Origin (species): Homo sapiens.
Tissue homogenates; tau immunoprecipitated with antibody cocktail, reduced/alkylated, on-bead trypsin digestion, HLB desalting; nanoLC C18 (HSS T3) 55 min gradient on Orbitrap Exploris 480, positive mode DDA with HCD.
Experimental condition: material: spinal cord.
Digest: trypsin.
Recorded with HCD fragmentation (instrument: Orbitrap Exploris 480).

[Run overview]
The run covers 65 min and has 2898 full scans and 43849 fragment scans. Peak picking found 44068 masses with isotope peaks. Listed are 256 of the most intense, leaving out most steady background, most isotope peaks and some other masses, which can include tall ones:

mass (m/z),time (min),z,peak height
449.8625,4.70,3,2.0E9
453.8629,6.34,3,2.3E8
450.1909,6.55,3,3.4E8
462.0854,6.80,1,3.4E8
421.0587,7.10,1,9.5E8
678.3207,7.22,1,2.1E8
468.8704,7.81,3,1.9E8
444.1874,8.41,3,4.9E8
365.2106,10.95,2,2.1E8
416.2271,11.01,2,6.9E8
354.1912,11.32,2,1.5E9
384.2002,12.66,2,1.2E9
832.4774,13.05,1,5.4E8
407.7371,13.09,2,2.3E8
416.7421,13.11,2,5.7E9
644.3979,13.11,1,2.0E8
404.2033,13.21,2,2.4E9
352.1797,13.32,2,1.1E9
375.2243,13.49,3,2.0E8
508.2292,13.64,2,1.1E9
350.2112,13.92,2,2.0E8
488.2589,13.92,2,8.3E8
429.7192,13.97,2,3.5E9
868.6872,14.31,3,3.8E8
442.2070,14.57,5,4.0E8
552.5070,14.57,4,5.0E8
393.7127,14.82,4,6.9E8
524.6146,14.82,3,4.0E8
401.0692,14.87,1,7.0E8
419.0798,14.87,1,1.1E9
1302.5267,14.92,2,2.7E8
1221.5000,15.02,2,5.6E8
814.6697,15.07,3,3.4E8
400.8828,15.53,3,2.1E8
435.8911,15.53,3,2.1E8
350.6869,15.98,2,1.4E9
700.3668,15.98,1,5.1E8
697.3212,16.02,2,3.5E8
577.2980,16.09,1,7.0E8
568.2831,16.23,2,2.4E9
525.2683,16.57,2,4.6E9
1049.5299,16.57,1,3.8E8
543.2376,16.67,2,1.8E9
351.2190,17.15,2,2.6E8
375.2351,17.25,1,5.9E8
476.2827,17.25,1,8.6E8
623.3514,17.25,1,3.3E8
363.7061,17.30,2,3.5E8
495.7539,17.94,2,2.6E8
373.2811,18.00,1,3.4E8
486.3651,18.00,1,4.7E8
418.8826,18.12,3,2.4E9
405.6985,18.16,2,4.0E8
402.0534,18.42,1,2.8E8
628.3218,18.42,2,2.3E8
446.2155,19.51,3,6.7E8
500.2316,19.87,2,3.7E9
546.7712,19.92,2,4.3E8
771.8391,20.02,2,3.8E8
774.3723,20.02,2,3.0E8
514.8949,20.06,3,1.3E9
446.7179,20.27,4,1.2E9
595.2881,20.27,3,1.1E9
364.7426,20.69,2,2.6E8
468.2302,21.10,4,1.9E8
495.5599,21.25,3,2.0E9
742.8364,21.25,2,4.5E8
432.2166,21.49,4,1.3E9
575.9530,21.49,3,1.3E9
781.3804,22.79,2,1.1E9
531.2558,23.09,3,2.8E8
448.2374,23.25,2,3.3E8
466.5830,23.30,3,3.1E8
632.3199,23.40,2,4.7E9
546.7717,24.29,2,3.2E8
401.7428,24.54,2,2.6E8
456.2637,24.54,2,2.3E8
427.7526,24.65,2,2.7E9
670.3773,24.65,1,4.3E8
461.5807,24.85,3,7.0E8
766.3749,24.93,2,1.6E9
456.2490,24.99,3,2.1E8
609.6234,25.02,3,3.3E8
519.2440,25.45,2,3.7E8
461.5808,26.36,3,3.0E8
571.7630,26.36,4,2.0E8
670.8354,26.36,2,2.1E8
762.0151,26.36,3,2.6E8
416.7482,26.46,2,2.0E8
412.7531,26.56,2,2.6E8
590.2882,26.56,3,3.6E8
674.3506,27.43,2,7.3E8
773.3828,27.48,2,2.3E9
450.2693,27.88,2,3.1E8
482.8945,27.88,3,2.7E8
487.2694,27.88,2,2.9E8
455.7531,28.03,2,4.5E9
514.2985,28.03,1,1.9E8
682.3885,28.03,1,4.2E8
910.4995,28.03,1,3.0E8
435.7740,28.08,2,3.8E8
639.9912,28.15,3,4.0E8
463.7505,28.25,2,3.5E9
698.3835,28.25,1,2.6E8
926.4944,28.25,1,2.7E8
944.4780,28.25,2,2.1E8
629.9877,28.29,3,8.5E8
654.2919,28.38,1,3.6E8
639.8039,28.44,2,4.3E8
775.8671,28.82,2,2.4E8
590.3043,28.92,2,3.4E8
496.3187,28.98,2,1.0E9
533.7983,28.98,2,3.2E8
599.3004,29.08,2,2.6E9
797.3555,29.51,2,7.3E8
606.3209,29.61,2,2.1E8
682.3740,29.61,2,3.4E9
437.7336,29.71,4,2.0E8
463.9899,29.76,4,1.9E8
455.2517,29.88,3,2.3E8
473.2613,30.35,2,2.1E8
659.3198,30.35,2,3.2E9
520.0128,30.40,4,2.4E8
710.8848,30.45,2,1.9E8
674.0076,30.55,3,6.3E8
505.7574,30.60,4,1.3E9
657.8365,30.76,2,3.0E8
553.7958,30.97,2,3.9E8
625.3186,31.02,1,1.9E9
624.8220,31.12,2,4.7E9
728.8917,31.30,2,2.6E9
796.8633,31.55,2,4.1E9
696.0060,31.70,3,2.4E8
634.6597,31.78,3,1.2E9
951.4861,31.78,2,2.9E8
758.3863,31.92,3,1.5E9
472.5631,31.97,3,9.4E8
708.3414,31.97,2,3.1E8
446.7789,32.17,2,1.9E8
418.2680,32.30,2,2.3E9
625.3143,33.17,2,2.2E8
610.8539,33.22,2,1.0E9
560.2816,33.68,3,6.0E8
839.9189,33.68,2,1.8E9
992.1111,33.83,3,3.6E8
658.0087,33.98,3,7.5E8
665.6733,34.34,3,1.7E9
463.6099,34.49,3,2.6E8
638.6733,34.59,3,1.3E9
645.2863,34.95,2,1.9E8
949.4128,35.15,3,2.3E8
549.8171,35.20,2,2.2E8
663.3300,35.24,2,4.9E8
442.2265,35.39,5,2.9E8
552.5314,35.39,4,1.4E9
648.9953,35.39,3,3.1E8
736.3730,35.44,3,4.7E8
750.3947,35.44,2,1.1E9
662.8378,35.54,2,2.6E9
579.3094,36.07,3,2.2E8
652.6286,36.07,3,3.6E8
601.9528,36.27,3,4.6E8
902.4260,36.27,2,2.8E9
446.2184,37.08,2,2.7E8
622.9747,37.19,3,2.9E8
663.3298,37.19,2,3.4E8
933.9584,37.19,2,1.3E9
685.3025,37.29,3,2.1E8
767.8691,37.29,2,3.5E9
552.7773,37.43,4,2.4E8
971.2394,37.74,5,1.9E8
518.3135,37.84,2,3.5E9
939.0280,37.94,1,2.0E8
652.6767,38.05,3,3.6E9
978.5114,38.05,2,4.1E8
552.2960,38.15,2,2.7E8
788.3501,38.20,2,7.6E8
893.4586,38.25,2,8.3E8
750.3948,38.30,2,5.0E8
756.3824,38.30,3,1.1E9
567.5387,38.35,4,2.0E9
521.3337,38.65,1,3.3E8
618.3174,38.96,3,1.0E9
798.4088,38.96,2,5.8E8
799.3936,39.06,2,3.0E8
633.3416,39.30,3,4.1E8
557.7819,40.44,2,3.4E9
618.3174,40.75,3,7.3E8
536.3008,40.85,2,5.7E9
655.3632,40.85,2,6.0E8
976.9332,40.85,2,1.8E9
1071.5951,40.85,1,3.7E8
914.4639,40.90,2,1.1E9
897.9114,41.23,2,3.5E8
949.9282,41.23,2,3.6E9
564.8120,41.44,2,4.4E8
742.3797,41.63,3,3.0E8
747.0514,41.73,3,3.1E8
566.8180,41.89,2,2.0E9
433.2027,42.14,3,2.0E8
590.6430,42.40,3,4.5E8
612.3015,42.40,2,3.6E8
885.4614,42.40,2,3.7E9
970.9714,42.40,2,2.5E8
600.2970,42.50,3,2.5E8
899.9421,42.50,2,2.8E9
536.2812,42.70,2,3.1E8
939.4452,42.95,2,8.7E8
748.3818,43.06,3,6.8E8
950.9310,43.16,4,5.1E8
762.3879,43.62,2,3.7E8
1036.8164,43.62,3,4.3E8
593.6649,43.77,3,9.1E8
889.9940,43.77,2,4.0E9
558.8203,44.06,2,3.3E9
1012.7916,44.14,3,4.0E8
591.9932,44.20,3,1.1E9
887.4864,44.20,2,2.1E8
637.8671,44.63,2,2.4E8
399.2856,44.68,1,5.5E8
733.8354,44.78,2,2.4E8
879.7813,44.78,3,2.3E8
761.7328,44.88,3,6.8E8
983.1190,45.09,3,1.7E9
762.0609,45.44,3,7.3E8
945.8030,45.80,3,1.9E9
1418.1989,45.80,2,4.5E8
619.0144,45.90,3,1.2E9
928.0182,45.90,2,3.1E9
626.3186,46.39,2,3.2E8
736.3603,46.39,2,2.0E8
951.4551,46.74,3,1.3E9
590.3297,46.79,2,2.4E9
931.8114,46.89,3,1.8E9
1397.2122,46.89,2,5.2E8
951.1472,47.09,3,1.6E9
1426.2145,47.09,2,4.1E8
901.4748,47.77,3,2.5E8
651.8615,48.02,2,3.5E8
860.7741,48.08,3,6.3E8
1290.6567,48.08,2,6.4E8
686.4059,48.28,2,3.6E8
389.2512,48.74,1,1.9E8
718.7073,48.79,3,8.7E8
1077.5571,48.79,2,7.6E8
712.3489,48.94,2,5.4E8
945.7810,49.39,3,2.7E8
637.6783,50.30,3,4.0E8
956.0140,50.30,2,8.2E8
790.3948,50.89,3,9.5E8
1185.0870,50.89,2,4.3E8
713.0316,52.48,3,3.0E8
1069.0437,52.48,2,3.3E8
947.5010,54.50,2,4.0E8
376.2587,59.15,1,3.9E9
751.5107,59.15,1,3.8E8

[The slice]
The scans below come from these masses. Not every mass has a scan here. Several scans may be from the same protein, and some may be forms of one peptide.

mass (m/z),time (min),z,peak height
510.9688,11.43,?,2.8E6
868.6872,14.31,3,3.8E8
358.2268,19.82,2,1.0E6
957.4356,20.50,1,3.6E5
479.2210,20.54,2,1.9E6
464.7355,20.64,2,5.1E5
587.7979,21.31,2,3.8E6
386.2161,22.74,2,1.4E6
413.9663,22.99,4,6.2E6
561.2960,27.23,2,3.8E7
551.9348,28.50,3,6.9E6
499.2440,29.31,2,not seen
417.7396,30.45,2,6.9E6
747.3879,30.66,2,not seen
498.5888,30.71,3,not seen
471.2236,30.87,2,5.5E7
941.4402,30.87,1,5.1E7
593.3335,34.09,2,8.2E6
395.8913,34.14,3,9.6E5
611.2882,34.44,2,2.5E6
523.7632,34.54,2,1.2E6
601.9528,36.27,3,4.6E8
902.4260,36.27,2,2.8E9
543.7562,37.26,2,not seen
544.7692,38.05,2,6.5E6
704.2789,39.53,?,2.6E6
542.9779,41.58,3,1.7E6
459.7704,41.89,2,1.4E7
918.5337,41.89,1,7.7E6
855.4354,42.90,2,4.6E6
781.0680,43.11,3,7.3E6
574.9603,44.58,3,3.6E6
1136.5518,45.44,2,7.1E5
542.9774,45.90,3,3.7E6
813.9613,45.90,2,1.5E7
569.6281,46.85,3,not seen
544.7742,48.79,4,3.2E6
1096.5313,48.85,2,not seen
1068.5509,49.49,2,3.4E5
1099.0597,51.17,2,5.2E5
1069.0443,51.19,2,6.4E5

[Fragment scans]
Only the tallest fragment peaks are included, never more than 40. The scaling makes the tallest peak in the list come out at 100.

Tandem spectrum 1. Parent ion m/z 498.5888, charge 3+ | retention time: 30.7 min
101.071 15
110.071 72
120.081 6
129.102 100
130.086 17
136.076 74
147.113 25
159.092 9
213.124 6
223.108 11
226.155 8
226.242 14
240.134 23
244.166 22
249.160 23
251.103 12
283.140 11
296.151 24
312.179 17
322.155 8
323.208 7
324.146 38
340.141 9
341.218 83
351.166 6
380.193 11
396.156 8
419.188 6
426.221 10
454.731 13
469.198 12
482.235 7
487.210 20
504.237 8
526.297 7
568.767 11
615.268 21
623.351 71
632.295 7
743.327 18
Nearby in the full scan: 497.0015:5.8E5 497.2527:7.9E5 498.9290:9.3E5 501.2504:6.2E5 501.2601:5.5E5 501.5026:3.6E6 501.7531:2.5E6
Fragment matches: 147.113 = y1 +K, 244.166 = y2 +P, 341.218 = y3 +P, 526.297 = y5 +GQ, 623.351 = y6 +P, 312.179 = y6 2+, 324.146 = b2 +HW, 487.210 = b3 +Y, 615.268 = b4 +Q, 743.327 = b5 +Q, 129.102 = y1-H2O, 130.086 = y1-NH3, 226.155 = y2-H2O, 323.208 = y3-H2O, 469.198 = b3-H2O, 568.767 = b9-NH3 2+, 296.151 = a2, 283.140 = int(PGQ), 380.193 = int(PGQP), 101.071 = imm Q, 110.071 = imm H, 136.076 = imm Y, 159.092 = imm W
Possible sequences:
1. HWYQQKPGQPPK (prob. 0.90)

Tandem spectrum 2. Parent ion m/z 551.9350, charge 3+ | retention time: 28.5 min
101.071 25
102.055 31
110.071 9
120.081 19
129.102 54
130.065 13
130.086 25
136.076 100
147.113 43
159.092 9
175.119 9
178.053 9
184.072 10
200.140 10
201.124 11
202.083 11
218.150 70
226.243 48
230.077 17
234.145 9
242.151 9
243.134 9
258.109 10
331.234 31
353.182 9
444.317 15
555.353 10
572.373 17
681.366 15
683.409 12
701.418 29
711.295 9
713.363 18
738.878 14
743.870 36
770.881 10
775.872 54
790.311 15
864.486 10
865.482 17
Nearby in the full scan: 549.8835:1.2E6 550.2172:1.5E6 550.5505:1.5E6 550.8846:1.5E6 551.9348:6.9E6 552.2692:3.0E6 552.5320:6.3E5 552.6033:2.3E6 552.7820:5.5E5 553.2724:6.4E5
Fragment matches: 147.113 = y1 +K, 218.150 = y2 +A, 331.234 = y3 +I, 444.317 = y4 +L, 572.373 = y5 +Q, 701.418 = y6 +E, 864.486 = y7 +Y, 230.077 = b2 +ND, 790.311 = b6, 129.102 = y1-H2O, 130.086 = y1-NH3, 200.140 = y2-H2O, 201.124 = y2-NH3, 555.353 = y5-NH3, 683.409 = y6-H2O, 258.109 = b4-H2O 2+, 202.083 = a2, 242.151 = int(QL), 101.071 = imm Q, 102.055 = imm E, 136.076 = imm Y
Possible sequences:
1. NDM(+15.99)RQEYEQLIAK (prob. 0.99)
From: Keratin, type I cytoskeletal 9 (KRT9, P35527) (or a close relative), a common contaminant

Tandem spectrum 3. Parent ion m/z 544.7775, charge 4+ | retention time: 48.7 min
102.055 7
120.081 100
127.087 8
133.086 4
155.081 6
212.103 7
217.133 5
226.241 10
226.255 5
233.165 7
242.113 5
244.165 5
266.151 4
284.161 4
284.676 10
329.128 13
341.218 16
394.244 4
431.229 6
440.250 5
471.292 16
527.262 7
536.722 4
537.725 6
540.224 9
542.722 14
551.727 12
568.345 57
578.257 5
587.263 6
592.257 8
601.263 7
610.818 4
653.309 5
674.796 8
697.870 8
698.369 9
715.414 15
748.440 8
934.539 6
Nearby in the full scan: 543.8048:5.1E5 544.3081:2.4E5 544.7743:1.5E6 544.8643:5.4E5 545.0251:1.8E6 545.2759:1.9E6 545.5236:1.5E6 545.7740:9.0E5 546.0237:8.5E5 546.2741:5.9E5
Fragment matches: 471.292 = y4, 568.345 = y5 +P, 284.676 = y5 2+, 715.414 = y6 +F, 329.128 = b3 +C(+57.02)PA, 540.224 = b5 +PN, 653.309 = b6 +L, 127.087 = int(GP-CO), 155.081 = int(GP), 212.103 = int(PN), 242.113 = int(GPS), 266.151 = int(PAP), 284.161 = int(PSV), 431.229 = int(PSVF), 120.081 = imm F
Possible sequences:
1. C(+57.02)PAPNLEGGPSVFIFPPNIK and a sodium ion in place of a proton (+21.982 Da), position not fixed by the fragments (prob. 0.40)
2. something unlisted (prob. 0.60)

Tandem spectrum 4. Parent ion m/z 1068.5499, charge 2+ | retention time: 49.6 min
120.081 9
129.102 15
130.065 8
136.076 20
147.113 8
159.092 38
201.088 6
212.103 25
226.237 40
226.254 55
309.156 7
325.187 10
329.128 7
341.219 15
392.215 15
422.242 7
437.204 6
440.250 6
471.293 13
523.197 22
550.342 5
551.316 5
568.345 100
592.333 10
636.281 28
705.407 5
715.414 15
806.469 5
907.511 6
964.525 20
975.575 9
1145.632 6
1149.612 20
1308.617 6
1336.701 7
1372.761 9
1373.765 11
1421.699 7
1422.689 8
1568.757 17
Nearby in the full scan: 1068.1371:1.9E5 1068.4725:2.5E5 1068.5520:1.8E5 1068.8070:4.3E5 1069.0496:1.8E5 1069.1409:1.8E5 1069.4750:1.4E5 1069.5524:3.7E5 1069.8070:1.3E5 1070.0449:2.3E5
Fragment matches: 147.113 = y1 +K, 471.293 = y4 +PNI, 568.345 = y5 +P, 715.414 = y6 +F, 975.575 = y8 +FI, 1372.761 = y13, 329.128 = b3 +C(+57.02)PA, 1308.617 = b13, 1421.699 = b14 +I, 1568.757 = b15 +F, 129.102 = y1-H2O, 551.316 = y5-NH3, 523.197 = b5-NH3, 636.281 = b6-NH3, 212.103 = int(PN), 309.156 = int(PPN), 325.187 = int(PNL), 422.242 = int(PPNI), 120.081 = imm F, 1373.765 = y13 M+1
Possible sequences:
1. C(+57.02)PAPNLE(-18.01)GGPSVFIFPPNIK (prob. 0.40)
2. something unlisted (prob. 0.60)

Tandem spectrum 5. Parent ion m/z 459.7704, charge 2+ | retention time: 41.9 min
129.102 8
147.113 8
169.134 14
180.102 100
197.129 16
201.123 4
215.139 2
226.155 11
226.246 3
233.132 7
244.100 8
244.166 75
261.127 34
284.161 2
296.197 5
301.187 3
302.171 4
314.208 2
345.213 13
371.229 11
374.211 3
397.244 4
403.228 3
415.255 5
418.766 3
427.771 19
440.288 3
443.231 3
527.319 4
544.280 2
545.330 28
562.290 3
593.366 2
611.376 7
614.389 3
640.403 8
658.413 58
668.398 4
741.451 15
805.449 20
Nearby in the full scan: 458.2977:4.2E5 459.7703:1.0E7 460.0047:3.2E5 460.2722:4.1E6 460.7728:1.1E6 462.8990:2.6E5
Fragment matches: 147.113 = y1 +K, 244.166 = y2 +P, 345.213 = y3 +T, 545.330 = y5 +SL, 658.413 = y6 +I, 805.449 = y7 +M(+15.99), 403.228 = y7 2+, 261.127 = b2 +LM(+15.99), 374.211 = b3 +I, 129.102 = y1-H2O, 226.155 = y2-H2O, 440.288 = y4-H2O, 527.319 = y5-H2O, 640.403 = y6-H2O, 741.451 = y7-CH4SO, 371.229 = y7-CH4SO 2+, 197.129 = b2-CH4SO, 397.244 = b4-CH4SO, 443.231 = b4-H2O, 611.376 = b6-CH4SO, 233.132 = a2, 427.771 = prec-CH4SO 2+, 201.123 = int(IS), 215.139 = int(LT), 284.161 = int(SLT-H2O), 296.197 = int(ISL-H2O), 302.171 = int(SLT), 314.208 = int(ISL), 415.255 = int(ISLT)
Possible sequences:
1. LM(+15.99)ISLTPK (prob. 0.99)

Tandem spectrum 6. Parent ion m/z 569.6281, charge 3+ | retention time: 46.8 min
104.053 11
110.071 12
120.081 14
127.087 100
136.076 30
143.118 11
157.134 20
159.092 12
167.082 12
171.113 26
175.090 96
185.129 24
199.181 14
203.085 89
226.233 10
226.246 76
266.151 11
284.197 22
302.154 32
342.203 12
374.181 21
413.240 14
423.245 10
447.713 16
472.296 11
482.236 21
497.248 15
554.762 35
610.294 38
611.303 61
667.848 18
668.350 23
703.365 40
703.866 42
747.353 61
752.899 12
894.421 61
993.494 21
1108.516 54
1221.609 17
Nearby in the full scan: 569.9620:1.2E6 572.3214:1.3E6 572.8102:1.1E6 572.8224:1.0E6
Fragment matches: 482.236 = y4, 610.294 = y5 +Q, 747.353 = y6 +H, 374.181 = y6 2+, 894.421 = y7 +F, 447.713 = y7 2+, 993.494 = y8 +V, 497.248 = y8 2+, 1108.516 = y9 +D, 554.762 = y9 2+, 1221.609 = y10 +I, 611.303 = y10 2+, 667.848 = y11 2+ +L, 703.365 = y12 2+ +A, 752.899 = y13 2+ +V, 203.085 = b2 +AM, 302.154 = b3 +V, 175.090 = a2, 143.118 = int(VA-CO), 157.134 = int(AL-CO), 171.113 = int(VA), 185.129 = int(AL), 284.197 = int(VAL), 342.203 = int(LID), 413.240 = int(ALID), 104.053 = imm M, 110.071 = imm H, 120.081 = imm F, 136.076 = imm Y, 668.350 = y11 2+ M+1, 703.866 = y12 2+ M+1
Possible sequences:
1. AMVALIDVFHQYSGR (prob. 0.99)
From: Protein S100-B (S100B, P04271)

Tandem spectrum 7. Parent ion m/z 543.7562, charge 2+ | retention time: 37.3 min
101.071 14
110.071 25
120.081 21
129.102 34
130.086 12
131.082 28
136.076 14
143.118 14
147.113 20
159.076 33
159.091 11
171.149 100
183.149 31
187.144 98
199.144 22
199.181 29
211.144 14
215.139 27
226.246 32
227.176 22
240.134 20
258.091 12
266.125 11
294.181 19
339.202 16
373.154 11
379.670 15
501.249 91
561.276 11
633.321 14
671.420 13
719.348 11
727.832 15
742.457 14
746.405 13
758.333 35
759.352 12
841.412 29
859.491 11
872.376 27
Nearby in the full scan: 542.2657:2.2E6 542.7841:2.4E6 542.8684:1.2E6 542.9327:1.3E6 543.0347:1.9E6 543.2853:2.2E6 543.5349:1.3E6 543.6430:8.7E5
Fragment matches: 147.113 = y1 +K, 501.249 = y4 +PPC(+57.02), 758.333 = y6 +PC(+57.02), 379.670 = y6 2+, 872.376 = y7 +N, 215.139 = b2 +TI, 129.102 = y1-H2O, 130.086 = y1-NH3, 187.144 = a2
Possible sequences:
1. TINPC(+57.02)PPC(+57.02)K (prob. 0.98)

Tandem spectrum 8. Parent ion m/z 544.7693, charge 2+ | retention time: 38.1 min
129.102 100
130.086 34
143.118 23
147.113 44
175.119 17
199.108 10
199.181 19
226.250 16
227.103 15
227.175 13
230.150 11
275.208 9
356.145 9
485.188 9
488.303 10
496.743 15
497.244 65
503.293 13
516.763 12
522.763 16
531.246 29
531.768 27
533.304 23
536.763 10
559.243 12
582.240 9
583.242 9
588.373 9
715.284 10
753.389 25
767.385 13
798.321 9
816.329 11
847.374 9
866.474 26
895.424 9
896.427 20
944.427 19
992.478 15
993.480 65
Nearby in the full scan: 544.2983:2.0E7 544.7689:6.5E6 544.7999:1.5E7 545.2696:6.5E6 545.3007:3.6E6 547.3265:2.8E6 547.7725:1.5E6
Fragment matches: 147.113 = y1 +K, 275.208 = y2 +K, 582.240 = b5, 129.102 = y1-H2O, 130.086 = y1-NH3
Possible sequences:
1. PPEEEMTKK (prob. 0.75)
2. something unlisted (prob. 0.25)

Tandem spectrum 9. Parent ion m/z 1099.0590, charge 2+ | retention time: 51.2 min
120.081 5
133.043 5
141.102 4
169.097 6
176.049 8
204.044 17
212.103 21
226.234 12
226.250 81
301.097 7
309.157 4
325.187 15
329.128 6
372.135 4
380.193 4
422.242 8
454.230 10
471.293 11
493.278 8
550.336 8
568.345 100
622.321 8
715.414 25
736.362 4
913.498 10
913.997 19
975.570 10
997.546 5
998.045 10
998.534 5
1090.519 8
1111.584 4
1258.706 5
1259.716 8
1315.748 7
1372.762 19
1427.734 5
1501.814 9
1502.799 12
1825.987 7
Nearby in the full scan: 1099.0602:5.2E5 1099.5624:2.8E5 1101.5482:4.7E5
Fragment matches: 471.293 = y4, 568.345 = y5 +P, 715.414 = y6 +F, 975.570 = y8 +FI, 1258.706 = y11 +PSV, 1315.748 = y12 +G, 1372.762 = y13 +G, 1501.814 = y14 +E, 1825.987 = y17 +PNL, 913.498 = y17 2+, 997.546 = y19 2+ +PA, 204.044 = b1 +(+43.01)-C(+57.02), 301.097 = b2 +P, 372.135 = b3 +A, 176.049 = a1, 141.102 = int(PA-CO), 169.097 = int(PA), 212.103 = int(PN), 309.157 = int(PPN), 325.187 = int(PNL), 380.193 = int(PAPN), 422.242 = int(PPNI), 454.230 = int(PNLE), 493.278 = int(PAPNL), 622.321 = int(PAPNLE), 120.081 = imm F, 133.043 = imm C(cam), 913.997 = y17 2+ M+1, 998.045 = y19 2+ M+1
Possible sequences:
1. (+43.01)-C(+57.02)PAPNLEGGPSVFIFPPNIK (prob. 0.90)

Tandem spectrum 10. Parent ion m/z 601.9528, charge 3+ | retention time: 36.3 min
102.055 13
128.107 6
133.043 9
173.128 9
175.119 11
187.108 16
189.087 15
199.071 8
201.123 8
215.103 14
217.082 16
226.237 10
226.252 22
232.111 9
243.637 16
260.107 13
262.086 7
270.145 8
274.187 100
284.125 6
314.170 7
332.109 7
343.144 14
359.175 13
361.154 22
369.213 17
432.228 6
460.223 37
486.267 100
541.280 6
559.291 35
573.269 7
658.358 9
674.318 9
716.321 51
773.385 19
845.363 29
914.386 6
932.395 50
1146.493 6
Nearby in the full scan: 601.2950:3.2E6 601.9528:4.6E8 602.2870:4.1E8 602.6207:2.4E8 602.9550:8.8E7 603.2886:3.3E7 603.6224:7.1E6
Fragment matches: 932.395 = y8, 201.123 = b2 +VT, 361.154 = b3 +C(+57.02), 460.223 = b4 +V, 559.291 = b5 +V, 658.358 = b6 +V, 773.385 = b7 +D, 343.144 = b3-H2O, 541.280 = b5-H2O, 173.128 = a2, 432.228 = a4, 314.170 = int(VVD), 359.175 = int(C(+57.02)VV), 102.055 = imm E, 133.043 = imm C(cam)
Possible sequences:
1. VTC(+57.02)VVVDVSEEEPDVQ (prob. 0.90)

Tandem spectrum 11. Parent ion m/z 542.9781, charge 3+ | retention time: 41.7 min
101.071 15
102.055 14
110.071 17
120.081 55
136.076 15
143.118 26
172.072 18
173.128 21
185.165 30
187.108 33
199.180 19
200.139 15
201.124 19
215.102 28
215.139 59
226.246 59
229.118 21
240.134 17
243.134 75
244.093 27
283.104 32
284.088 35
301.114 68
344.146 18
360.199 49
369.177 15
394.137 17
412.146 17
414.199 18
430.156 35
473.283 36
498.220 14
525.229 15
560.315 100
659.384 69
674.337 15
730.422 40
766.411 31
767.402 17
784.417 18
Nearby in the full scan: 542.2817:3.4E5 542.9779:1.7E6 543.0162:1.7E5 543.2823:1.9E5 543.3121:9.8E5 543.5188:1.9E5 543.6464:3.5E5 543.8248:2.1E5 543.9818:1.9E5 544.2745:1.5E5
Fragment matches: 360.199 = y3 +GQR, 473.283 = y4 +L, 560.315 = y5 +S, 659.384 = y6 +V, 730.422 = y7 +A, 784.417 = b8, 766.411 = b8-H2O, 185.165 = a2, 414.199 = int(TQSP), 101.071 = imm Q
Possible sequences:
1. VLTQSPASLAVSLGQR (prob. 0.90)

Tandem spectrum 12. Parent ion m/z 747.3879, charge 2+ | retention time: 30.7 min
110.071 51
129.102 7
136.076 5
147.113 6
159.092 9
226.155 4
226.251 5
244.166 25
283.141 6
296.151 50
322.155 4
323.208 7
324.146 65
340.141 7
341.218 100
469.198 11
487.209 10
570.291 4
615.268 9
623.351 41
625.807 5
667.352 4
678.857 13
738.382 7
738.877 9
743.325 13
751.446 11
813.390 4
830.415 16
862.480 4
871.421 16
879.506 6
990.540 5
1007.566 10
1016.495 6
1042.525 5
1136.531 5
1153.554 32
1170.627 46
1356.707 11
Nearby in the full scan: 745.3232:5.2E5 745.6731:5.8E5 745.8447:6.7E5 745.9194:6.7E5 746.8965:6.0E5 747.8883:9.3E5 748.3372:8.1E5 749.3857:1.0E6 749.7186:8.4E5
Same neutral mass as scan 1, at another charge and at about the same time. Shared peaks include scan 1's b2, b3, b4, b5, y1, y2, y3 and y6.
Fragment matches: 147.113 = y1 +K, 244.166 = y2 +P, 341.218 = y3 +P, 623.351 = y6 +PGQ, 751.446 = y7 +K, 879.506 = y8 +Q, 1007.566 = y9 +Q, 1170.627 = y10 +Y, 1356.707 = y11 +W, 678.857 = y11 2+, 324.146 = b2 +HW, 487.209 = b3 +Y, 615.268 = b4 +Q, 743.325 = b5 +Q, 871.421 = b6 +K, 1153.554 = b9 +PGQ, 625.807 = b10 2+ +P, 129.102 = y1-H2O, 226.155 = y2-H2O, 323.208 = y3-H2O, 862.480 = y8-NH3, 990.540 = y9-NH3, 469.198 = b3-H2O, 1136.531 = b9-NH3, 296.151 = a2, 738.382 = prec-H2O 2+, 738.877 = prec-NH3 2+, 283.141 = int(PGQ), 110.071 = imm H, 136.076 = imm Y, 159.092 = imm W
Possible sequences:
1. HWYQQKPGQPPK (prob. 0.99)

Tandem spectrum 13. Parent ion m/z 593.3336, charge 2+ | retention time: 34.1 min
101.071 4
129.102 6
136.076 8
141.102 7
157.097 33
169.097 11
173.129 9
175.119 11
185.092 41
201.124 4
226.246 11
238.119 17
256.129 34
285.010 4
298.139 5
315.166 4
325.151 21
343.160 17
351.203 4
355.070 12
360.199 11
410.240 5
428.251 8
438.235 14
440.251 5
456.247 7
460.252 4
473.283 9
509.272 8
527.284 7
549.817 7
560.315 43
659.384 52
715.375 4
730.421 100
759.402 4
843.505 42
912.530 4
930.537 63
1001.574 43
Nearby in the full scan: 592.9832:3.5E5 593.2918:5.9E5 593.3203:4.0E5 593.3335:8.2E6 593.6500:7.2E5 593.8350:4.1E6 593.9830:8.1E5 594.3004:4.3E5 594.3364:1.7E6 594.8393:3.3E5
Relative to scan 11, the neutral mass is about 441.26 Da lighter. Shared peaks include scan 11's y3, y4, y5, y6 and y7. Moved by the same mass: scan 11's b8 to 343.160 (b4 here).
Fragment matches: 175.119 = y1 +R, 360.199 = y3 +GQ, 473.283 = y4 +L, 560.315 = y5 +S, 659.384 = y6 +V, 730.421 = y7 +A, 843.505 = y8 +L, 930.537 = y9 +S, 1001.574 = y10 +A, 549.817 = y11 2+ +P, 185.092 = b2 +SP, 256.129 = b3 +A, 343.160 = b4 +S, 456.247 = b5 +L, 527.284 = b6 +A, 912.530 = y9-H2O, 238.119 = b3-H2O, 325.151 = b4-H2O, 438.235 = b5-H2O, 509.272 = b6-H2O, 157.097 = a2, 315.166 = a4, 428.251 = a5, 141.102 = int(PA-CO), 169.097 = int(PA), 173.129 = int(SL-CO), 201.124 = int(SL), 440.251 = int(PASLA), 101.071 = imm Q
Possible sequences:
1. SPASLAVSLGQR (prob. 0.99)

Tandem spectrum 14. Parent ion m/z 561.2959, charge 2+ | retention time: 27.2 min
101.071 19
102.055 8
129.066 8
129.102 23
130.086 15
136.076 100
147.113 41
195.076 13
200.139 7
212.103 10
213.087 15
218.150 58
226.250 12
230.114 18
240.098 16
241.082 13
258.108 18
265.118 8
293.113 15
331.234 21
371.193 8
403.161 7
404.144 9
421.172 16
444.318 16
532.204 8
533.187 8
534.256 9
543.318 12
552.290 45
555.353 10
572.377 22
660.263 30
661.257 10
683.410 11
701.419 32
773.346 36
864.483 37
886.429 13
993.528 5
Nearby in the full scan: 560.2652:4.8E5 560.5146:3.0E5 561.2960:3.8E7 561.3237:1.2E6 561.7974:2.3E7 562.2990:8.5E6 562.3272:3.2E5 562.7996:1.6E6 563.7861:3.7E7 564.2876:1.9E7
Relative to scan 2, the neutral mass is about 532.21 Da lighter. Shared peaks include scan 2's y1, y2, y3, y4, y5, y6 and y7. Moved by the same mass: that scan's b6 to 258.108 (b2 here).
Fragment matches: 147.113 = y1 +K, 218.150 = y2 +A, 331.234 = y3 +I, 444.318 = y4 +L, 572.377 = y5 +Q, 701.419 = y6 +E, 864.483 = y7 +Y, 993.528 = y8 +E, 258.108 = b2 +QE, 421.172 = b3 +Y, 129.102 = y1-H2O, 130.086 = y1-NH3, 200.139 = y2-H2O, 555.353 = y5-NH3, 683.410 = y6-H2O, 240.098 = b2-H2O, 241.082 = b2-NH3, 403.161 = b3-H2O, 404.144 = b3-NH3, 532.204 = b4-H2O, 533.187 = b4-NH3, 660.263 = b5-H2O, 773.346 = b6-H2O, 886.429 = b7-H2O, 101.071 = a1, 230.114 = a2, 552.290 = prec-H2O 2+, 265.118 = int(EY-CO), 293.113 = int(EY), 371.193 = int(EQL), 534.256 = int(YEQL), 102.055 = imm E, 136.076 = imm Y
Possible sequences:
1. QEYEQLIAK (prob. 0.99)
From: Keratin, type I cytoskeletal 9 (KRT9, P35527) (or a close relative), a common contaminant

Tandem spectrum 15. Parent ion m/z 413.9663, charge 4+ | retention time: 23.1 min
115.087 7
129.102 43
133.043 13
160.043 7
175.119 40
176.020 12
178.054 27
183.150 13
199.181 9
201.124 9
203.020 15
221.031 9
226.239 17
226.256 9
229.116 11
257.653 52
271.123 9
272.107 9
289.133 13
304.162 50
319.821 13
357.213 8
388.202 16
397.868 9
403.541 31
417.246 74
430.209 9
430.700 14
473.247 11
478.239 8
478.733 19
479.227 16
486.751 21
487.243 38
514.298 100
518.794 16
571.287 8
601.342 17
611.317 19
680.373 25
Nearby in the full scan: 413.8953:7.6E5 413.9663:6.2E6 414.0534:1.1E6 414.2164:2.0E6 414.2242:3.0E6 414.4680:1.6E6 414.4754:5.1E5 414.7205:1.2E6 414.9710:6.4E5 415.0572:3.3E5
Fragment matches: none made
Possible sequences: unknown

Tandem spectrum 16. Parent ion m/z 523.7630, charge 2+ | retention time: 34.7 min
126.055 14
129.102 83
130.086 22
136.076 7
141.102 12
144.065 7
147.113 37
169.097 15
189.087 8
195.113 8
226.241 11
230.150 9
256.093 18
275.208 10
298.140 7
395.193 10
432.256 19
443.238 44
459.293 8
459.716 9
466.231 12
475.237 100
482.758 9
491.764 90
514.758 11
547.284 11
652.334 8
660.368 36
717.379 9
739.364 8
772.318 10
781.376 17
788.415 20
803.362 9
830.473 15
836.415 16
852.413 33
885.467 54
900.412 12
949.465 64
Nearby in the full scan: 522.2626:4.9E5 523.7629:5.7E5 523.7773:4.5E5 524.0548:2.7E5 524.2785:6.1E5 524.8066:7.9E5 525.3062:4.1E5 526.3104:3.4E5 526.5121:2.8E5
Fragment matches: 147.113 = y1 +K, 275.208 = y2 +K, 652.334 = y5 +EM(+15.99)T, 781.376 = y6 +E, 852.413 = y7 +A, 949.465 = y8 +P, 475.237 = y8 2+, 195.113 = b2 +PP, 395.193 = b4 +AE, 772.318 = b7 +EM(+15.99)T, 900.412 = b8 +K, 129.102 = y1-H2O, 130.086 = y1-NH3, 459.293 = y4-CH4SO, 717.379 = y6-CH4SO, 788.415 = y7-CH4SO, 885.467 = y8-CH4SO, 443.238 = y8-CH4SO 2+, 466.231 = y8-H2O 2+, 836.415 = b8-CH4SO, 491.764 = prec-CH4SO 2+, 514.758 = prec-H2O 2+, 298.140 = int(PAE)
Possible sequences:
1. PPAEEM(+15.99)TKK (prob. 0.99)

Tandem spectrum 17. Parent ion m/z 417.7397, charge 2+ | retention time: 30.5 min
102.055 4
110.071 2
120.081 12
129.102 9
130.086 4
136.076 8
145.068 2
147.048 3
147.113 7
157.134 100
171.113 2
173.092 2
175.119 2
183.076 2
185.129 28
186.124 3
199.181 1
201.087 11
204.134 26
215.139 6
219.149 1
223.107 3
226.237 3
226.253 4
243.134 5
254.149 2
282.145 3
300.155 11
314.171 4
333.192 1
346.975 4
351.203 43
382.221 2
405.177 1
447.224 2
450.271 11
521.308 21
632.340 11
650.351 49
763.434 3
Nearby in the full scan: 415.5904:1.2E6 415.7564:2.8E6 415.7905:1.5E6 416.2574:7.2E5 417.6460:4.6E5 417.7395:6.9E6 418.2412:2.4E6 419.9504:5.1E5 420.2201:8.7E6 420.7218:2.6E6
Fragment matches: 147.113 = y1 +K, 204.134 = y2 +G, 351.203 = y3 +F, 450.271 = y4 +V, 521.308 = y5 +A, 650.351 = y6 +E, 763.434 = y7 +L, 382.221 = y7 2+, 185.129 = b2 +AL, 314.171 = b3 +E, 129.102 = y1-H2O, 130.086 = y1-NH3, 186.124 = y2-H2O, 333.192 = y3-H2O, 632.340 = y6-H2O, 157.134 = a2, 171.113 = int(AV), 173.092 = int(EA-CO), 183.076 = int(EA-H2O), 201.087 = int(EA), 215.139 = int(LE-CO), 243.134 = int(LE), 282.145 = int(EAV-H2O), 300.155 = int(EAV), 447.224 = int(EAVF), 102.055 = imm E, 120.081 = imm F
Possible sequences:
1. ALEAVFGK (prob. 0.99)
From: RNA-binding motif protein, X chromosome (RBMX, P38159)

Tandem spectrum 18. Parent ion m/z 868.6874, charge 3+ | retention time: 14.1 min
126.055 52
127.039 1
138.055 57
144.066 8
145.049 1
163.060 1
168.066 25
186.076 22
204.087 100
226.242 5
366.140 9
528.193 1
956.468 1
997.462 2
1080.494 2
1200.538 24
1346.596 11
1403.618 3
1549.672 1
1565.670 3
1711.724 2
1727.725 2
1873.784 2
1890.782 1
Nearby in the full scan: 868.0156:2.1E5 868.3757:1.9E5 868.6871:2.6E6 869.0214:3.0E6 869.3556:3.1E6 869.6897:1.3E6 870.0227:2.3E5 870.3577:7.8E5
Fragment matches: none made
Possible sequences: no reliable match

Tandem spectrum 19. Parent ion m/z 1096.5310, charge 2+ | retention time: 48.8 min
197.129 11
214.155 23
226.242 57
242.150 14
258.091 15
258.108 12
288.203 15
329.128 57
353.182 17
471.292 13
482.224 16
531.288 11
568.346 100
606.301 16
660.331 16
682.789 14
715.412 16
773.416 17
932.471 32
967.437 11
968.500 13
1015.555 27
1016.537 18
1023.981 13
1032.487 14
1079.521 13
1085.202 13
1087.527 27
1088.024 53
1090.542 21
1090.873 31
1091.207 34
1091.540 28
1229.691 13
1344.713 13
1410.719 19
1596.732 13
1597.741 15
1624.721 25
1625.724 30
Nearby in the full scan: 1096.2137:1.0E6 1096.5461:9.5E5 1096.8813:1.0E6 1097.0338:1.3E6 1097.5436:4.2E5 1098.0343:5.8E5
Fragment matches: 471.292 = y4, 568.346 = y5 +P, 715.412 = y6 +F, 932.471 = y17 2+, 258.091 = b2 +C(+57.02)P, 329.128 = b3 +A, 1624.721 = b15, 1087.527 = prec-H2O 2+, 1088.024 = prec-NH3 2+, 1625.724 = b15 M+1
Possible sequences:
1. C(+57.02)PAPNLEGGPSVFIFPPNIK, carrying a calcium ion in place of two protons (+37.947 Da) at an undetermined site (prob. 0.40)
2. something unlisted (prob. 0.60)

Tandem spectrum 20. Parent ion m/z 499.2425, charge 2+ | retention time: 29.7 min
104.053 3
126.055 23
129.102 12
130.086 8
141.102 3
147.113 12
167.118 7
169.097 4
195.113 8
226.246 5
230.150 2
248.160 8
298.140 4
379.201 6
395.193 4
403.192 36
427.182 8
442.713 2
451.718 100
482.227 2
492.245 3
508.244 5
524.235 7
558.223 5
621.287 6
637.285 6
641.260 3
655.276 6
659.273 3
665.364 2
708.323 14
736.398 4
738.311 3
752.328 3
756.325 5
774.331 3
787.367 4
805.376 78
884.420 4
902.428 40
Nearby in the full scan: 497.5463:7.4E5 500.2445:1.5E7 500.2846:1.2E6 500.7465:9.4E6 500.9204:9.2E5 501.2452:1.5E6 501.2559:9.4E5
Fragment matches: 147.113 = y1 +K, 248.160 = y2 +T, 379.201 = y3 +M, 508.244 = y4 +E, 129.102 = y1-H2O, 130.086 = y1-NH3, 230.150 = y2-H2O, 104.053 = imm M
Possible sequences:
1. DFAREMTK (prob. 0.75)
2. something unlisted (prob. 0.25)

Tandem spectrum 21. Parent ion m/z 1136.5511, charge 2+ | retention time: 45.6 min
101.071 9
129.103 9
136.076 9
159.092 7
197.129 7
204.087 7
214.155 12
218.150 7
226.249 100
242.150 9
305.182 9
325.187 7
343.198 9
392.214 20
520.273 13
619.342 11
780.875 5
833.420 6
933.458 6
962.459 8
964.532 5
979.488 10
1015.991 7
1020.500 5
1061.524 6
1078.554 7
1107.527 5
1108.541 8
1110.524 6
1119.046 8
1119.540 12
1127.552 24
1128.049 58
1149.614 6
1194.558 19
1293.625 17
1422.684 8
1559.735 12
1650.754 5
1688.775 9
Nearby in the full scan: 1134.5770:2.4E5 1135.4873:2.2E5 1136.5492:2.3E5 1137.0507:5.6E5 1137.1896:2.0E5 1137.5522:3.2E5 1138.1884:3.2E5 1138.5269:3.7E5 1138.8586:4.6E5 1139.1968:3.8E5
Fragment matches: 218.150 = y2 +AK, 305.182 = y3 +S, 392.214 = y4 +S, 520.273 = y5 +Q, 619.342 = y6 +V, 933.458 = y9 +GQE, 1020.500 = y10 +S, 1107.527 = y11 +S, 1194.558 = y12 +S, 1293.625 = y13 +V, 1422.684 = y14 +E, 1559.735 = y15 +H, 1688.775 = y16 +E, 1015.991 = y19 2+ +TQI, 242.150 = b2 +QI, 343.198 = b3 +T, 979.488 = b8, 1078.554 = b9 +V, 129.103 = y1-H2O, 325.187 = b3-H2O, 833.420 = b7-NH3, 962.459 = b8-NH3, 1061.524 = b9-NH3, 101.071 = a1, 214.155 = a2, 1127.552 = prec-H2O 2+, 1128.049 = prec-NH3 2+
Possible sequences:
1. QITQIEHEVSSSGQEVQSSAK (prob. 0.90)
From: Keratin, type I cytoskeletal 9 (KRT9, P35527) (or a close relative), a common contaminant

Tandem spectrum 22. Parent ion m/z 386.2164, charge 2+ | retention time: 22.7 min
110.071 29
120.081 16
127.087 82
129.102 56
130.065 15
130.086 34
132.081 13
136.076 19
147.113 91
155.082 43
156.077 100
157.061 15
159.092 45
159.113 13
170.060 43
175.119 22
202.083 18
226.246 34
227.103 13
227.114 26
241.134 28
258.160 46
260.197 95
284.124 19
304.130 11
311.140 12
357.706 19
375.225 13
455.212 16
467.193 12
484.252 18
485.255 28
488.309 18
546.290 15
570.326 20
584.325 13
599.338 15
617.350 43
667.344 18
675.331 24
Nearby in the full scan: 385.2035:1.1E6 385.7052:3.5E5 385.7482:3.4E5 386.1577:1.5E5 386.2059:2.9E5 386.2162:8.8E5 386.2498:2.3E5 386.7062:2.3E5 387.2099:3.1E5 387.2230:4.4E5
Fragment matches: 147.113 = y1 +K, 260.197 = y2 +I, 375.225 = y3 +D, 488.309 = y4 +I, 617.350 = y5 +E, 357.706 = y6 2+ +P, 155.082 = b2 +GP, 284.124 = b3 +E, 129.102 = y1-H2O, 130.086 = y1-NH3, 599.338 = y5-H2O, 127.087 = a2, 455.212 = int(PEID)
Possible sequences:
1. GPEIDIK (prob. 0.90)
From: Neuroblast differentiation-associated protein AHNAK (AHNAK, Q09666) (or a close relative)

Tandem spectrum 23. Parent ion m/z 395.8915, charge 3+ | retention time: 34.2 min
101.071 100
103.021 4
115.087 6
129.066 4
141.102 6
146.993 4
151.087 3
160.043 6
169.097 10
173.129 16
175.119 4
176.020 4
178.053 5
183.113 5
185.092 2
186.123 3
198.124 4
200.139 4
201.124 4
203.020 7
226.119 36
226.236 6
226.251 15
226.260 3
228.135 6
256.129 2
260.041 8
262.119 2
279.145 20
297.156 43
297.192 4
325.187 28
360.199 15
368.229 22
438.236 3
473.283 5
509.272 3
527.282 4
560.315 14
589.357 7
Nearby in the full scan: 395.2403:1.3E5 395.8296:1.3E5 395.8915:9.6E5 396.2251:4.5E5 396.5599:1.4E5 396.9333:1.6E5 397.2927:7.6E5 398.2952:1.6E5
The same neutral mass as scan 13, in a different charge state and at about the same time. Recurring here: that scan's b2, b3, b6, y1, y3, y4 and y5.
Fragment matches: 175.119 = y1 +R, 360.199 = y3 +GQ, 473.283 = y4 +L, 560.315 = y5 +S, 185.092 = b2 +SP, 256.129 = b3 +A, 527.282 = b6 +SLA, 438.236 = b5-H2O, 509.272 = b6-H2O, 228.135 = a3, 101.071 = imm Q
Possible sequences:
1. SPASLAVSLGQR (prob. 0.90)

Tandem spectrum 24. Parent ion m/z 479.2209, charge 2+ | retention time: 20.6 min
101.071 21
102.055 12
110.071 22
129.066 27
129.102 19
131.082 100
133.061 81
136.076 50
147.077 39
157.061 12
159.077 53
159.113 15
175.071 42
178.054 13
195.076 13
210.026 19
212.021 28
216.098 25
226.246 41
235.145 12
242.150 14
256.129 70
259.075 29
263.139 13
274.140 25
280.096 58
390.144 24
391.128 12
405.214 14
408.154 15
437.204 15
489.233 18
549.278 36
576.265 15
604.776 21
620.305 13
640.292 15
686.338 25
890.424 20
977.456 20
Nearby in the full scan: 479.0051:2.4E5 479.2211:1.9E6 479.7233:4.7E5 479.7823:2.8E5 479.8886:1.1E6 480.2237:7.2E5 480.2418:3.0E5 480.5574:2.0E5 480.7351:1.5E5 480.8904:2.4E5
Fragment matches: 133.061 = y1 +N, 280.096 = y2 +M(+15.99), 408.154 = y3 +Q, 175.071 = b2 +SS, 274.140 = b3 +V, 437.204 = b4 +Y, 216.098 = y2-CH4SO, 390.144 = y3-H2O, 391.128 = y3-NH3, 620.305 = y5-CH4SO, 157.061 = b2-H2O, 256.129 = b3-H2O, 147.077 = a2, 405.214 = int(YLQ), 101.071 = imm Q, 136.076 = imm Y
Possible sequences:
1. SSVYLQM(+15.99)N (prob. 0.99)

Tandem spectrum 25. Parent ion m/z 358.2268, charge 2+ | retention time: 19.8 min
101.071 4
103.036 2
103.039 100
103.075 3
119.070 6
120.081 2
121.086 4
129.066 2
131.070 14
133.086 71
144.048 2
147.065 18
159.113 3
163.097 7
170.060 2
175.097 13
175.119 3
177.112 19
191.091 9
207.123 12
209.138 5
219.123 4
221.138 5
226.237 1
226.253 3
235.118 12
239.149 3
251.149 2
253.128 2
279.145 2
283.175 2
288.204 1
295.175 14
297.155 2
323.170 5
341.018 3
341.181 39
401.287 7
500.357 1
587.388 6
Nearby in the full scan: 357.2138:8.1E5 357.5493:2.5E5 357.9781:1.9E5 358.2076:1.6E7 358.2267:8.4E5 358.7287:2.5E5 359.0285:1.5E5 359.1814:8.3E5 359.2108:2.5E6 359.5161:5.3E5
Fragment matches: 175.119 = y1 +R, 288.204 = y2 +I, 401.287 = y3 +I, 500.357 = y4 +V, 587.388 = y5 +S, 129.066 = b2 +GA, 297.155 = b4-H2O, 101.071 = a2
Possible sequences:
1. GASVIIR (prob. 0.90)
From: Haloacid dehalogenase-like hydrolase domain-containing protein 2 (HDHD2, Q9H0R4) (or a close relative)

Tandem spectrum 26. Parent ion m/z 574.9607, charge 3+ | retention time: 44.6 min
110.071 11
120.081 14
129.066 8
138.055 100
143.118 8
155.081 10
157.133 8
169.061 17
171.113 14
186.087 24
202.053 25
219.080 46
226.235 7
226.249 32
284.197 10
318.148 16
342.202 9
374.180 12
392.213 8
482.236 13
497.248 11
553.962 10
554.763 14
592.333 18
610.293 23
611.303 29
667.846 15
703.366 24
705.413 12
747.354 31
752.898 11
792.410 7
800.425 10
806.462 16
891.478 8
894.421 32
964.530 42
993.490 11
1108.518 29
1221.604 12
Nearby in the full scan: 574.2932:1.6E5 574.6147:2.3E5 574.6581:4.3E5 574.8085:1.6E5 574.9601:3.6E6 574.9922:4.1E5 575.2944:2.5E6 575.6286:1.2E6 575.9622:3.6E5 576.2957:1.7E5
Relative to scan 6, this peptide measures about 16.00 Da heavier. Shared peaks include scan 6's y8 2+, y9, y9 2+, y10, y10 2+, y11 2+, y12 2+ and y13 2+. Moved by the same mass: scan 6's b2 to 219.080, b3 to 318.148.
Fragment matches: 482.236 = y4, 610.293 = y5 +Q, 747.354 = y6 +H, 374.180 = y6 2+, 894.421 = y7 +F, 993.490 = y8 +V, 497.248 = y8 2+, 1108.518 = y9 +D, 554.763 = y9 2+, 1221.604 = y10 +I, 611.303 = y10 2+, 667.846 = y11 2+ +L, 703.366 = y12 2+ +A, 752.898 = y13 2+ +V, 219.080 = b2 +AM(+15.99), 318.148 = b3 +V, 155.081 = b2-CH4SO, 143.118 = int(VA-CO), 171.113 = int(VA), 284.197 = int(VAL), 342.202 = int(LID), 110.071 = imm H, 120.081 = imm F
Possible sequences:
1. AM(+15.99)VALIDVFHQYSGR (prob. 0.99)
From: Protein S100-B (S100B, P04271)

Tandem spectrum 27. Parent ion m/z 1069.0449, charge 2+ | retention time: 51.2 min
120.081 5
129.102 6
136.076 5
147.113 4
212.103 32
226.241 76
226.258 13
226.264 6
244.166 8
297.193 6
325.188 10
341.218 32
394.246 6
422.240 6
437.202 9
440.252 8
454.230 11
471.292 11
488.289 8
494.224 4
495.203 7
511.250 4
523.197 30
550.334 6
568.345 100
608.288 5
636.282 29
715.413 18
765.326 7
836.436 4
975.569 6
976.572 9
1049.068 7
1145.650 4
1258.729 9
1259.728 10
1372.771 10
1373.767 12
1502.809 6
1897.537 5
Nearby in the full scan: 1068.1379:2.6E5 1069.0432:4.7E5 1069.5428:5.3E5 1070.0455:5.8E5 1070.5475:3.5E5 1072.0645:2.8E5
Fragment matches: 147.113 = y1 +K, 471.292 = y4 +PNI, 568.345 = y5 +P, 715.413 = y6 +F, 975.569 = y8 +FI, 1258.729 = y11 +PSV, 1372.771 = y13 +GG, 523.197 = b5, 636.282 = b6 +L, 765.326 = b7 +E, 129.102 = y1-H2O, 495.203 = a5, 608.288 = a6, 212.103 = int(PN), 325.188 = int(PNI), 422.240 = int(PPNI), 437.202 = int(PN(-17.03)LE), 494.224 = int(PN(-17.03)LEG), 120.081 = imm F, 1259.728 = y11 M+1, 1373.767 = y13 M+1
Possible sequences:
1. C(+57.02)PAPN(-17.03)LEGGPSVFIFPPNIK (prob. 0.35)
2. something unlisted (prob. 0.65)

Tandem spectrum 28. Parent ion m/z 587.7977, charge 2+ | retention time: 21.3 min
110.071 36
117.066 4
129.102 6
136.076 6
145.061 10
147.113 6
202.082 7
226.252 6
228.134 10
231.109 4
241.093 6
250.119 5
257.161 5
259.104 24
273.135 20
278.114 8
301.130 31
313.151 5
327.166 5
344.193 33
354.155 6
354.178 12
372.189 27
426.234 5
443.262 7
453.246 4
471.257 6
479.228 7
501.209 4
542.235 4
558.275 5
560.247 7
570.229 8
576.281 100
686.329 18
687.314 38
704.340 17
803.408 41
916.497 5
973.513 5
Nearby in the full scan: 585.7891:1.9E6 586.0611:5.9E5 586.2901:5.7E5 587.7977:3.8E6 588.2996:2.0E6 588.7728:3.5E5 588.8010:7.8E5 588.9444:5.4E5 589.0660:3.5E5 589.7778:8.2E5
Fragment matches: 147.113 = y1 +K, 479.228 = y5, 576.281 = y6 +P, 704.340 = y7 +Q, 803.408 = y8 +V, 916.497 = y9 +L, 973.513 = y10 +G, 145.061 = b2 +SG, 202.082 = b3 +G, 259.104 = b4 +G, 372.189 = b5 +L, 471.257 = b6 +V, 129.102 = y1-H2O, 558.275 = y6-H2O, 686.329 = y7-H2O, 687.314 = y7-NH3, 241.093 = b4-H2O, 354.178 = b5-H2O, 453.246 = b6-H2O, 117.066 = a2, 231.109 = a4, 344.193 = a5, 443.262 = a6, 228.134 = int(VQ)
Possible sequences:
1. SGGGLVQPGGSMK (prob. 0.99)

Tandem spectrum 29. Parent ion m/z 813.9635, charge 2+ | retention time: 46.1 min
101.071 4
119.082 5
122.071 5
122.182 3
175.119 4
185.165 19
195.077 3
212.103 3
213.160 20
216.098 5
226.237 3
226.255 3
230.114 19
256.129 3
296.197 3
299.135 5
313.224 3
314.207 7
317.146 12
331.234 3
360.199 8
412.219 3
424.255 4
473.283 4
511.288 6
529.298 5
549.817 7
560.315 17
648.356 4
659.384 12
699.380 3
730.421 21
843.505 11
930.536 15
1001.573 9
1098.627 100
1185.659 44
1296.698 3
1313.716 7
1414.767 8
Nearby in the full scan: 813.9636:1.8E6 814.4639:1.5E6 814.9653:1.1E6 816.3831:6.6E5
Same neutral mass as scan 11, in a different charge state, but 4 min later. Recurring here: that scan's y3, y4, y5, y6 and y7.
Fragment matches: 175.119 = y1 +R, 360.199 = y3 +GQ, 473.283 = y4 +L, 560.315 = y5 +S, 659.384 = y6 +V, 730.421 = y7 +A, 843.505 = y8 +L, 930.536 = y9 +S, 1001.573 = y10 +A, 1098.627 = y11 +P, 549.817 = y11 2+, 1185.659 = y12 +S, 1313.716 = y13 +Q, 1414.767 = y14 +T, 213.160 = b2 +VL, 314.207 = b3 +T, 529.298 = b5 +QS, 1296.698 = y13-NH3, 648.356 = y13-H2O 2+, 296.197 = b3-H2O, 424.255 = b4-H2O, 511.288 = b5-H2O, 185.165 = a2, 212.103 = int(TQ-H2O), 216.098 = int(QS), 230.114 = int(TQ), 256.129 = int(SPA), 299.135 = int(TQS-H2O), 317.146 = int(TQS), 101.071 = imm Q
Possible sequences:
1. VLTQSPASLAVSLGQR (prob. 0.99)

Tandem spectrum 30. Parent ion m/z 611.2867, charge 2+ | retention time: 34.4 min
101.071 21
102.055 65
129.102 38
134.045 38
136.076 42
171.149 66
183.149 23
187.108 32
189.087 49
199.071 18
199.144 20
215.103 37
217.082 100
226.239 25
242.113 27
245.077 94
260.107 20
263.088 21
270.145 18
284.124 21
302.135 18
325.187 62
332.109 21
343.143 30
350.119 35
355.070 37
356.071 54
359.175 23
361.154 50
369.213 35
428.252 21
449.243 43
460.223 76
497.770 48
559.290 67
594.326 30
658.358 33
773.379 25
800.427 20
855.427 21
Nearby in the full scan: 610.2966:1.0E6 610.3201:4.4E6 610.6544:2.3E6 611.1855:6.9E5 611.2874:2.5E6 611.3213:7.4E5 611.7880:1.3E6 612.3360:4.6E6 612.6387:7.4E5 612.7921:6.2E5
Fragment matches: 134.045 = y1 +D, 263.088 = y2 +E, 350.119 = y3 +S, 361.154 = b3 +VTC(+57.02), 460.223 = b4 +V, 559.290 = b5 +V, 658.358 = b6 +V, 773.379 = b7 +D, 245.077 = y2-H2O, 332.109 = y3-H2O, 343.143 = b3-H2O, 284.124 = int(DVS-H2O), 302.135 = int(DVS), 359.175 = int(C(+57.02)VV), 102.055 = imm E
Possible sequences:
1. VTC(+57.02)VVVDVSED (prob. 0.99)

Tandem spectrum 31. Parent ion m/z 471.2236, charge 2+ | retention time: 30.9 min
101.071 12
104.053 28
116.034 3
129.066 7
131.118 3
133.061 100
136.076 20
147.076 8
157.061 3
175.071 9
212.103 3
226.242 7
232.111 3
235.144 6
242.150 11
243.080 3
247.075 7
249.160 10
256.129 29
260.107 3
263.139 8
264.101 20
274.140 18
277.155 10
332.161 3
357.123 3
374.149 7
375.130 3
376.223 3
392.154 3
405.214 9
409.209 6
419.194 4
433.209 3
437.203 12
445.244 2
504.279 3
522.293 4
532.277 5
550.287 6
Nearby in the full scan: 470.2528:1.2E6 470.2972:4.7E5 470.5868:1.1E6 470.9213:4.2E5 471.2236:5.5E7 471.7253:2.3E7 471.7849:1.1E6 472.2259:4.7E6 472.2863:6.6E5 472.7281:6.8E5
Relative to scan 24, this peptide measures about 15.99 Da lighter. Recurring here: scan 24's b2, b3, b4 and y1. Shifted by that mass: that scan's y2 to 264.101.
Fragment matches: 133.061 = y1 +N, 264.101 = y2 +M, 175.071 = b2 +SS, 274.140 = b3 +V, 437.203 = b4 +Y, 550.287 = b5 +L, 116.034 = y1-NH3, 247.075 = y2-NH3, 374.149 = y3-H2O, 375.130 = y3-NH3, 157.061 = b2-H2O, 256.129 = b3-H2O, 419.194 = b4-H2O, 532.277 = b5-H2O, 147.076 = a2, 409.209 = a4, 522.293 = a5, 232.111 = int(QM-CO), 235.144 = int(VY-CO), 242.150 = int(LQ), 249.160 = int(YL-CO), 260.107 = int(QM), 263.139 = int(VY), 277.155 = int(YL), 376.223 = int(VYL), 405.214 = int(YLQ), 504.279 = int(VYLQ), 101.071 = imm Q, 104.053 = imm M, 136.076 = imm Y
Possible sequences:
1. SSVYLQMN (prob. 0.99)

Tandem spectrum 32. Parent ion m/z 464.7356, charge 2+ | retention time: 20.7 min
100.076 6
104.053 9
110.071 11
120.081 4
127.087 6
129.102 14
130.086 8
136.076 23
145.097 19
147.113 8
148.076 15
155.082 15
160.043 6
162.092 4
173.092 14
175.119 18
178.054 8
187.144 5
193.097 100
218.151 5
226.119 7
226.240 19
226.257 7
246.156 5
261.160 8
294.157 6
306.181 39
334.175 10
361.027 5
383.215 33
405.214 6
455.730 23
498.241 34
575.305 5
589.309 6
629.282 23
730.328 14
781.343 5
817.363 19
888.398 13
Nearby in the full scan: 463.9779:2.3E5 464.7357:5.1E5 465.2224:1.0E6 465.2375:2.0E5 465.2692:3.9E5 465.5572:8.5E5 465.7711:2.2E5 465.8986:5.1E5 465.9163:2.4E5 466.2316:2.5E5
Fragment matches: 175.119 = y1 +R, 246.156 = y2 +A, 383.215 = y3 +H, 455.730 = prec-H2O 2+, 110.071 = imm H, 120.081 = imm F
Possible sequences:
1. VPSDFHAR (prob. 0.90)
From: tRNA pseudouridine synthase-like 1 (PUSL1, Q8N0Z8)

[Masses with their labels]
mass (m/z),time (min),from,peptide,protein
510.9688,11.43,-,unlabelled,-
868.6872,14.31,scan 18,unlabelled,-
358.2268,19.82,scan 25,GASVIIR,HDHD2 (or a close relative)
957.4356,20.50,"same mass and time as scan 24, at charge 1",SSVYLQM(+15.99)N,-
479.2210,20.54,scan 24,SSVYLQM(+15.99)N,-
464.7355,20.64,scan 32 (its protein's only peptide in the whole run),VPSDFHAR,PUSL1 (rests on one peptide)
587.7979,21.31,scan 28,SGGGLVQPGGSMK,-
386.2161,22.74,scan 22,GPEIDIK,AHNAK (or a close relative)
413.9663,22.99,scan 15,unlabelled,-
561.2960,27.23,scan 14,QEYEQLIAK,"KRT9 (or a close relative), a contaminant"
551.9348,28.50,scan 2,NDM(+15.99)RQEYEQLIAK,"KRT9 (or a close relative), a contaminant"
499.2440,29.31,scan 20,DFAREMTK (uncertain),-
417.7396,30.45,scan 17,ALEAVFGK,RBMX
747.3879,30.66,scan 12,HWYQQKPGQPPK,-
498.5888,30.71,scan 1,HWYQQKPGQPPK,-
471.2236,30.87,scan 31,SSVYLQMN,-
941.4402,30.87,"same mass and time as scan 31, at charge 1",SSVYLQMN,-
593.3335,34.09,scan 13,SPASLAVSLGQR,-
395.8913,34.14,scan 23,SPASLAVSLGQR,-
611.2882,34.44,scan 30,VTC(+57.02)VVVDVSED,-
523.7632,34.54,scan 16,PPAEEM(+15.99)TKK,-
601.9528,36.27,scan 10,VTC(+57.02)VVVDVSEEEPDVQ,-
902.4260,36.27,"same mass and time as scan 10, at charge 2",VTC(+57.02)VVVDVSEEEPDVQ,-
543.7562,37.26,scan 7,TINPC(+57.02)PPC(+57.02)K,-
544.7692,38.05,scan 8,PPEEEMTKK (uncertain),-
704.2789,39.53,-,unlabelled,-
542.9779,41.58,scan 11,VLTQSPASLAVSLGQR,-
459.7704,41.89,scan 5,LM(+15.99)ISLTPK,-
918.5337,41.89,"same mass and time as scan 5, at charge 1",LM(+15.99)ISLTPK,-
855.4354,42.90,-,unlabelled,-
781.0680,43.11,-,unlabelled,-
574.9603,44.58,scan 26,AM(+15.99)VALIDVFHQYSGR,S100B
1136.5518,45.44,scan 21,QITQIEHEVSSSGQEVQSSAK,"KRT9 (or a close relative), a contaminant"
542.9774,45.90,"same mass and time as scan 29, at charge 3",VLTQSPASLAVSLGQR,-
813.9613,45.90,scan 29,VLTQSPASLAVSLGQR,-
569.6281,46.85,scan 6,AMVALIDVFHQYSGR,S100B
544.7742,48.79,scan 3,C(+57.02)PAPNLEGGPSVFIFPPNIK with a sodium ion in place of a proton (+21.982 Da); the site is not settled (only a guess),-
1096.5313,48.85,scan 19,"C(+57.02)PAPNLEGGPSVFIFPPNIK plus a calcium ion in place of two protons (+37.947 Da), site not determined (only a guess)",-
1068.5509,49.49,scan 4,C(+57.02)PAPNLE(-18.01)GGPSVFIFPPNIK (only a guess),-
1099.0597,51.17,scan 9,(+43.01)-C(+57.02)PAPNLEGGPSVFIFPPNIK,-
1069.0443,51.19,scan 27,C(+57.02)PAPN(-17.03)LEGGPSVFIFPPNIK (only a guess),-

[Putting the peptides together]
- Scans 2, 14 and 21: 3 peptides of Keratin, type I cytoskeletal 9 (KRT9, P35527), a common contaminant. These scans cover residues 324-336 and 348-368 of its 623 residues.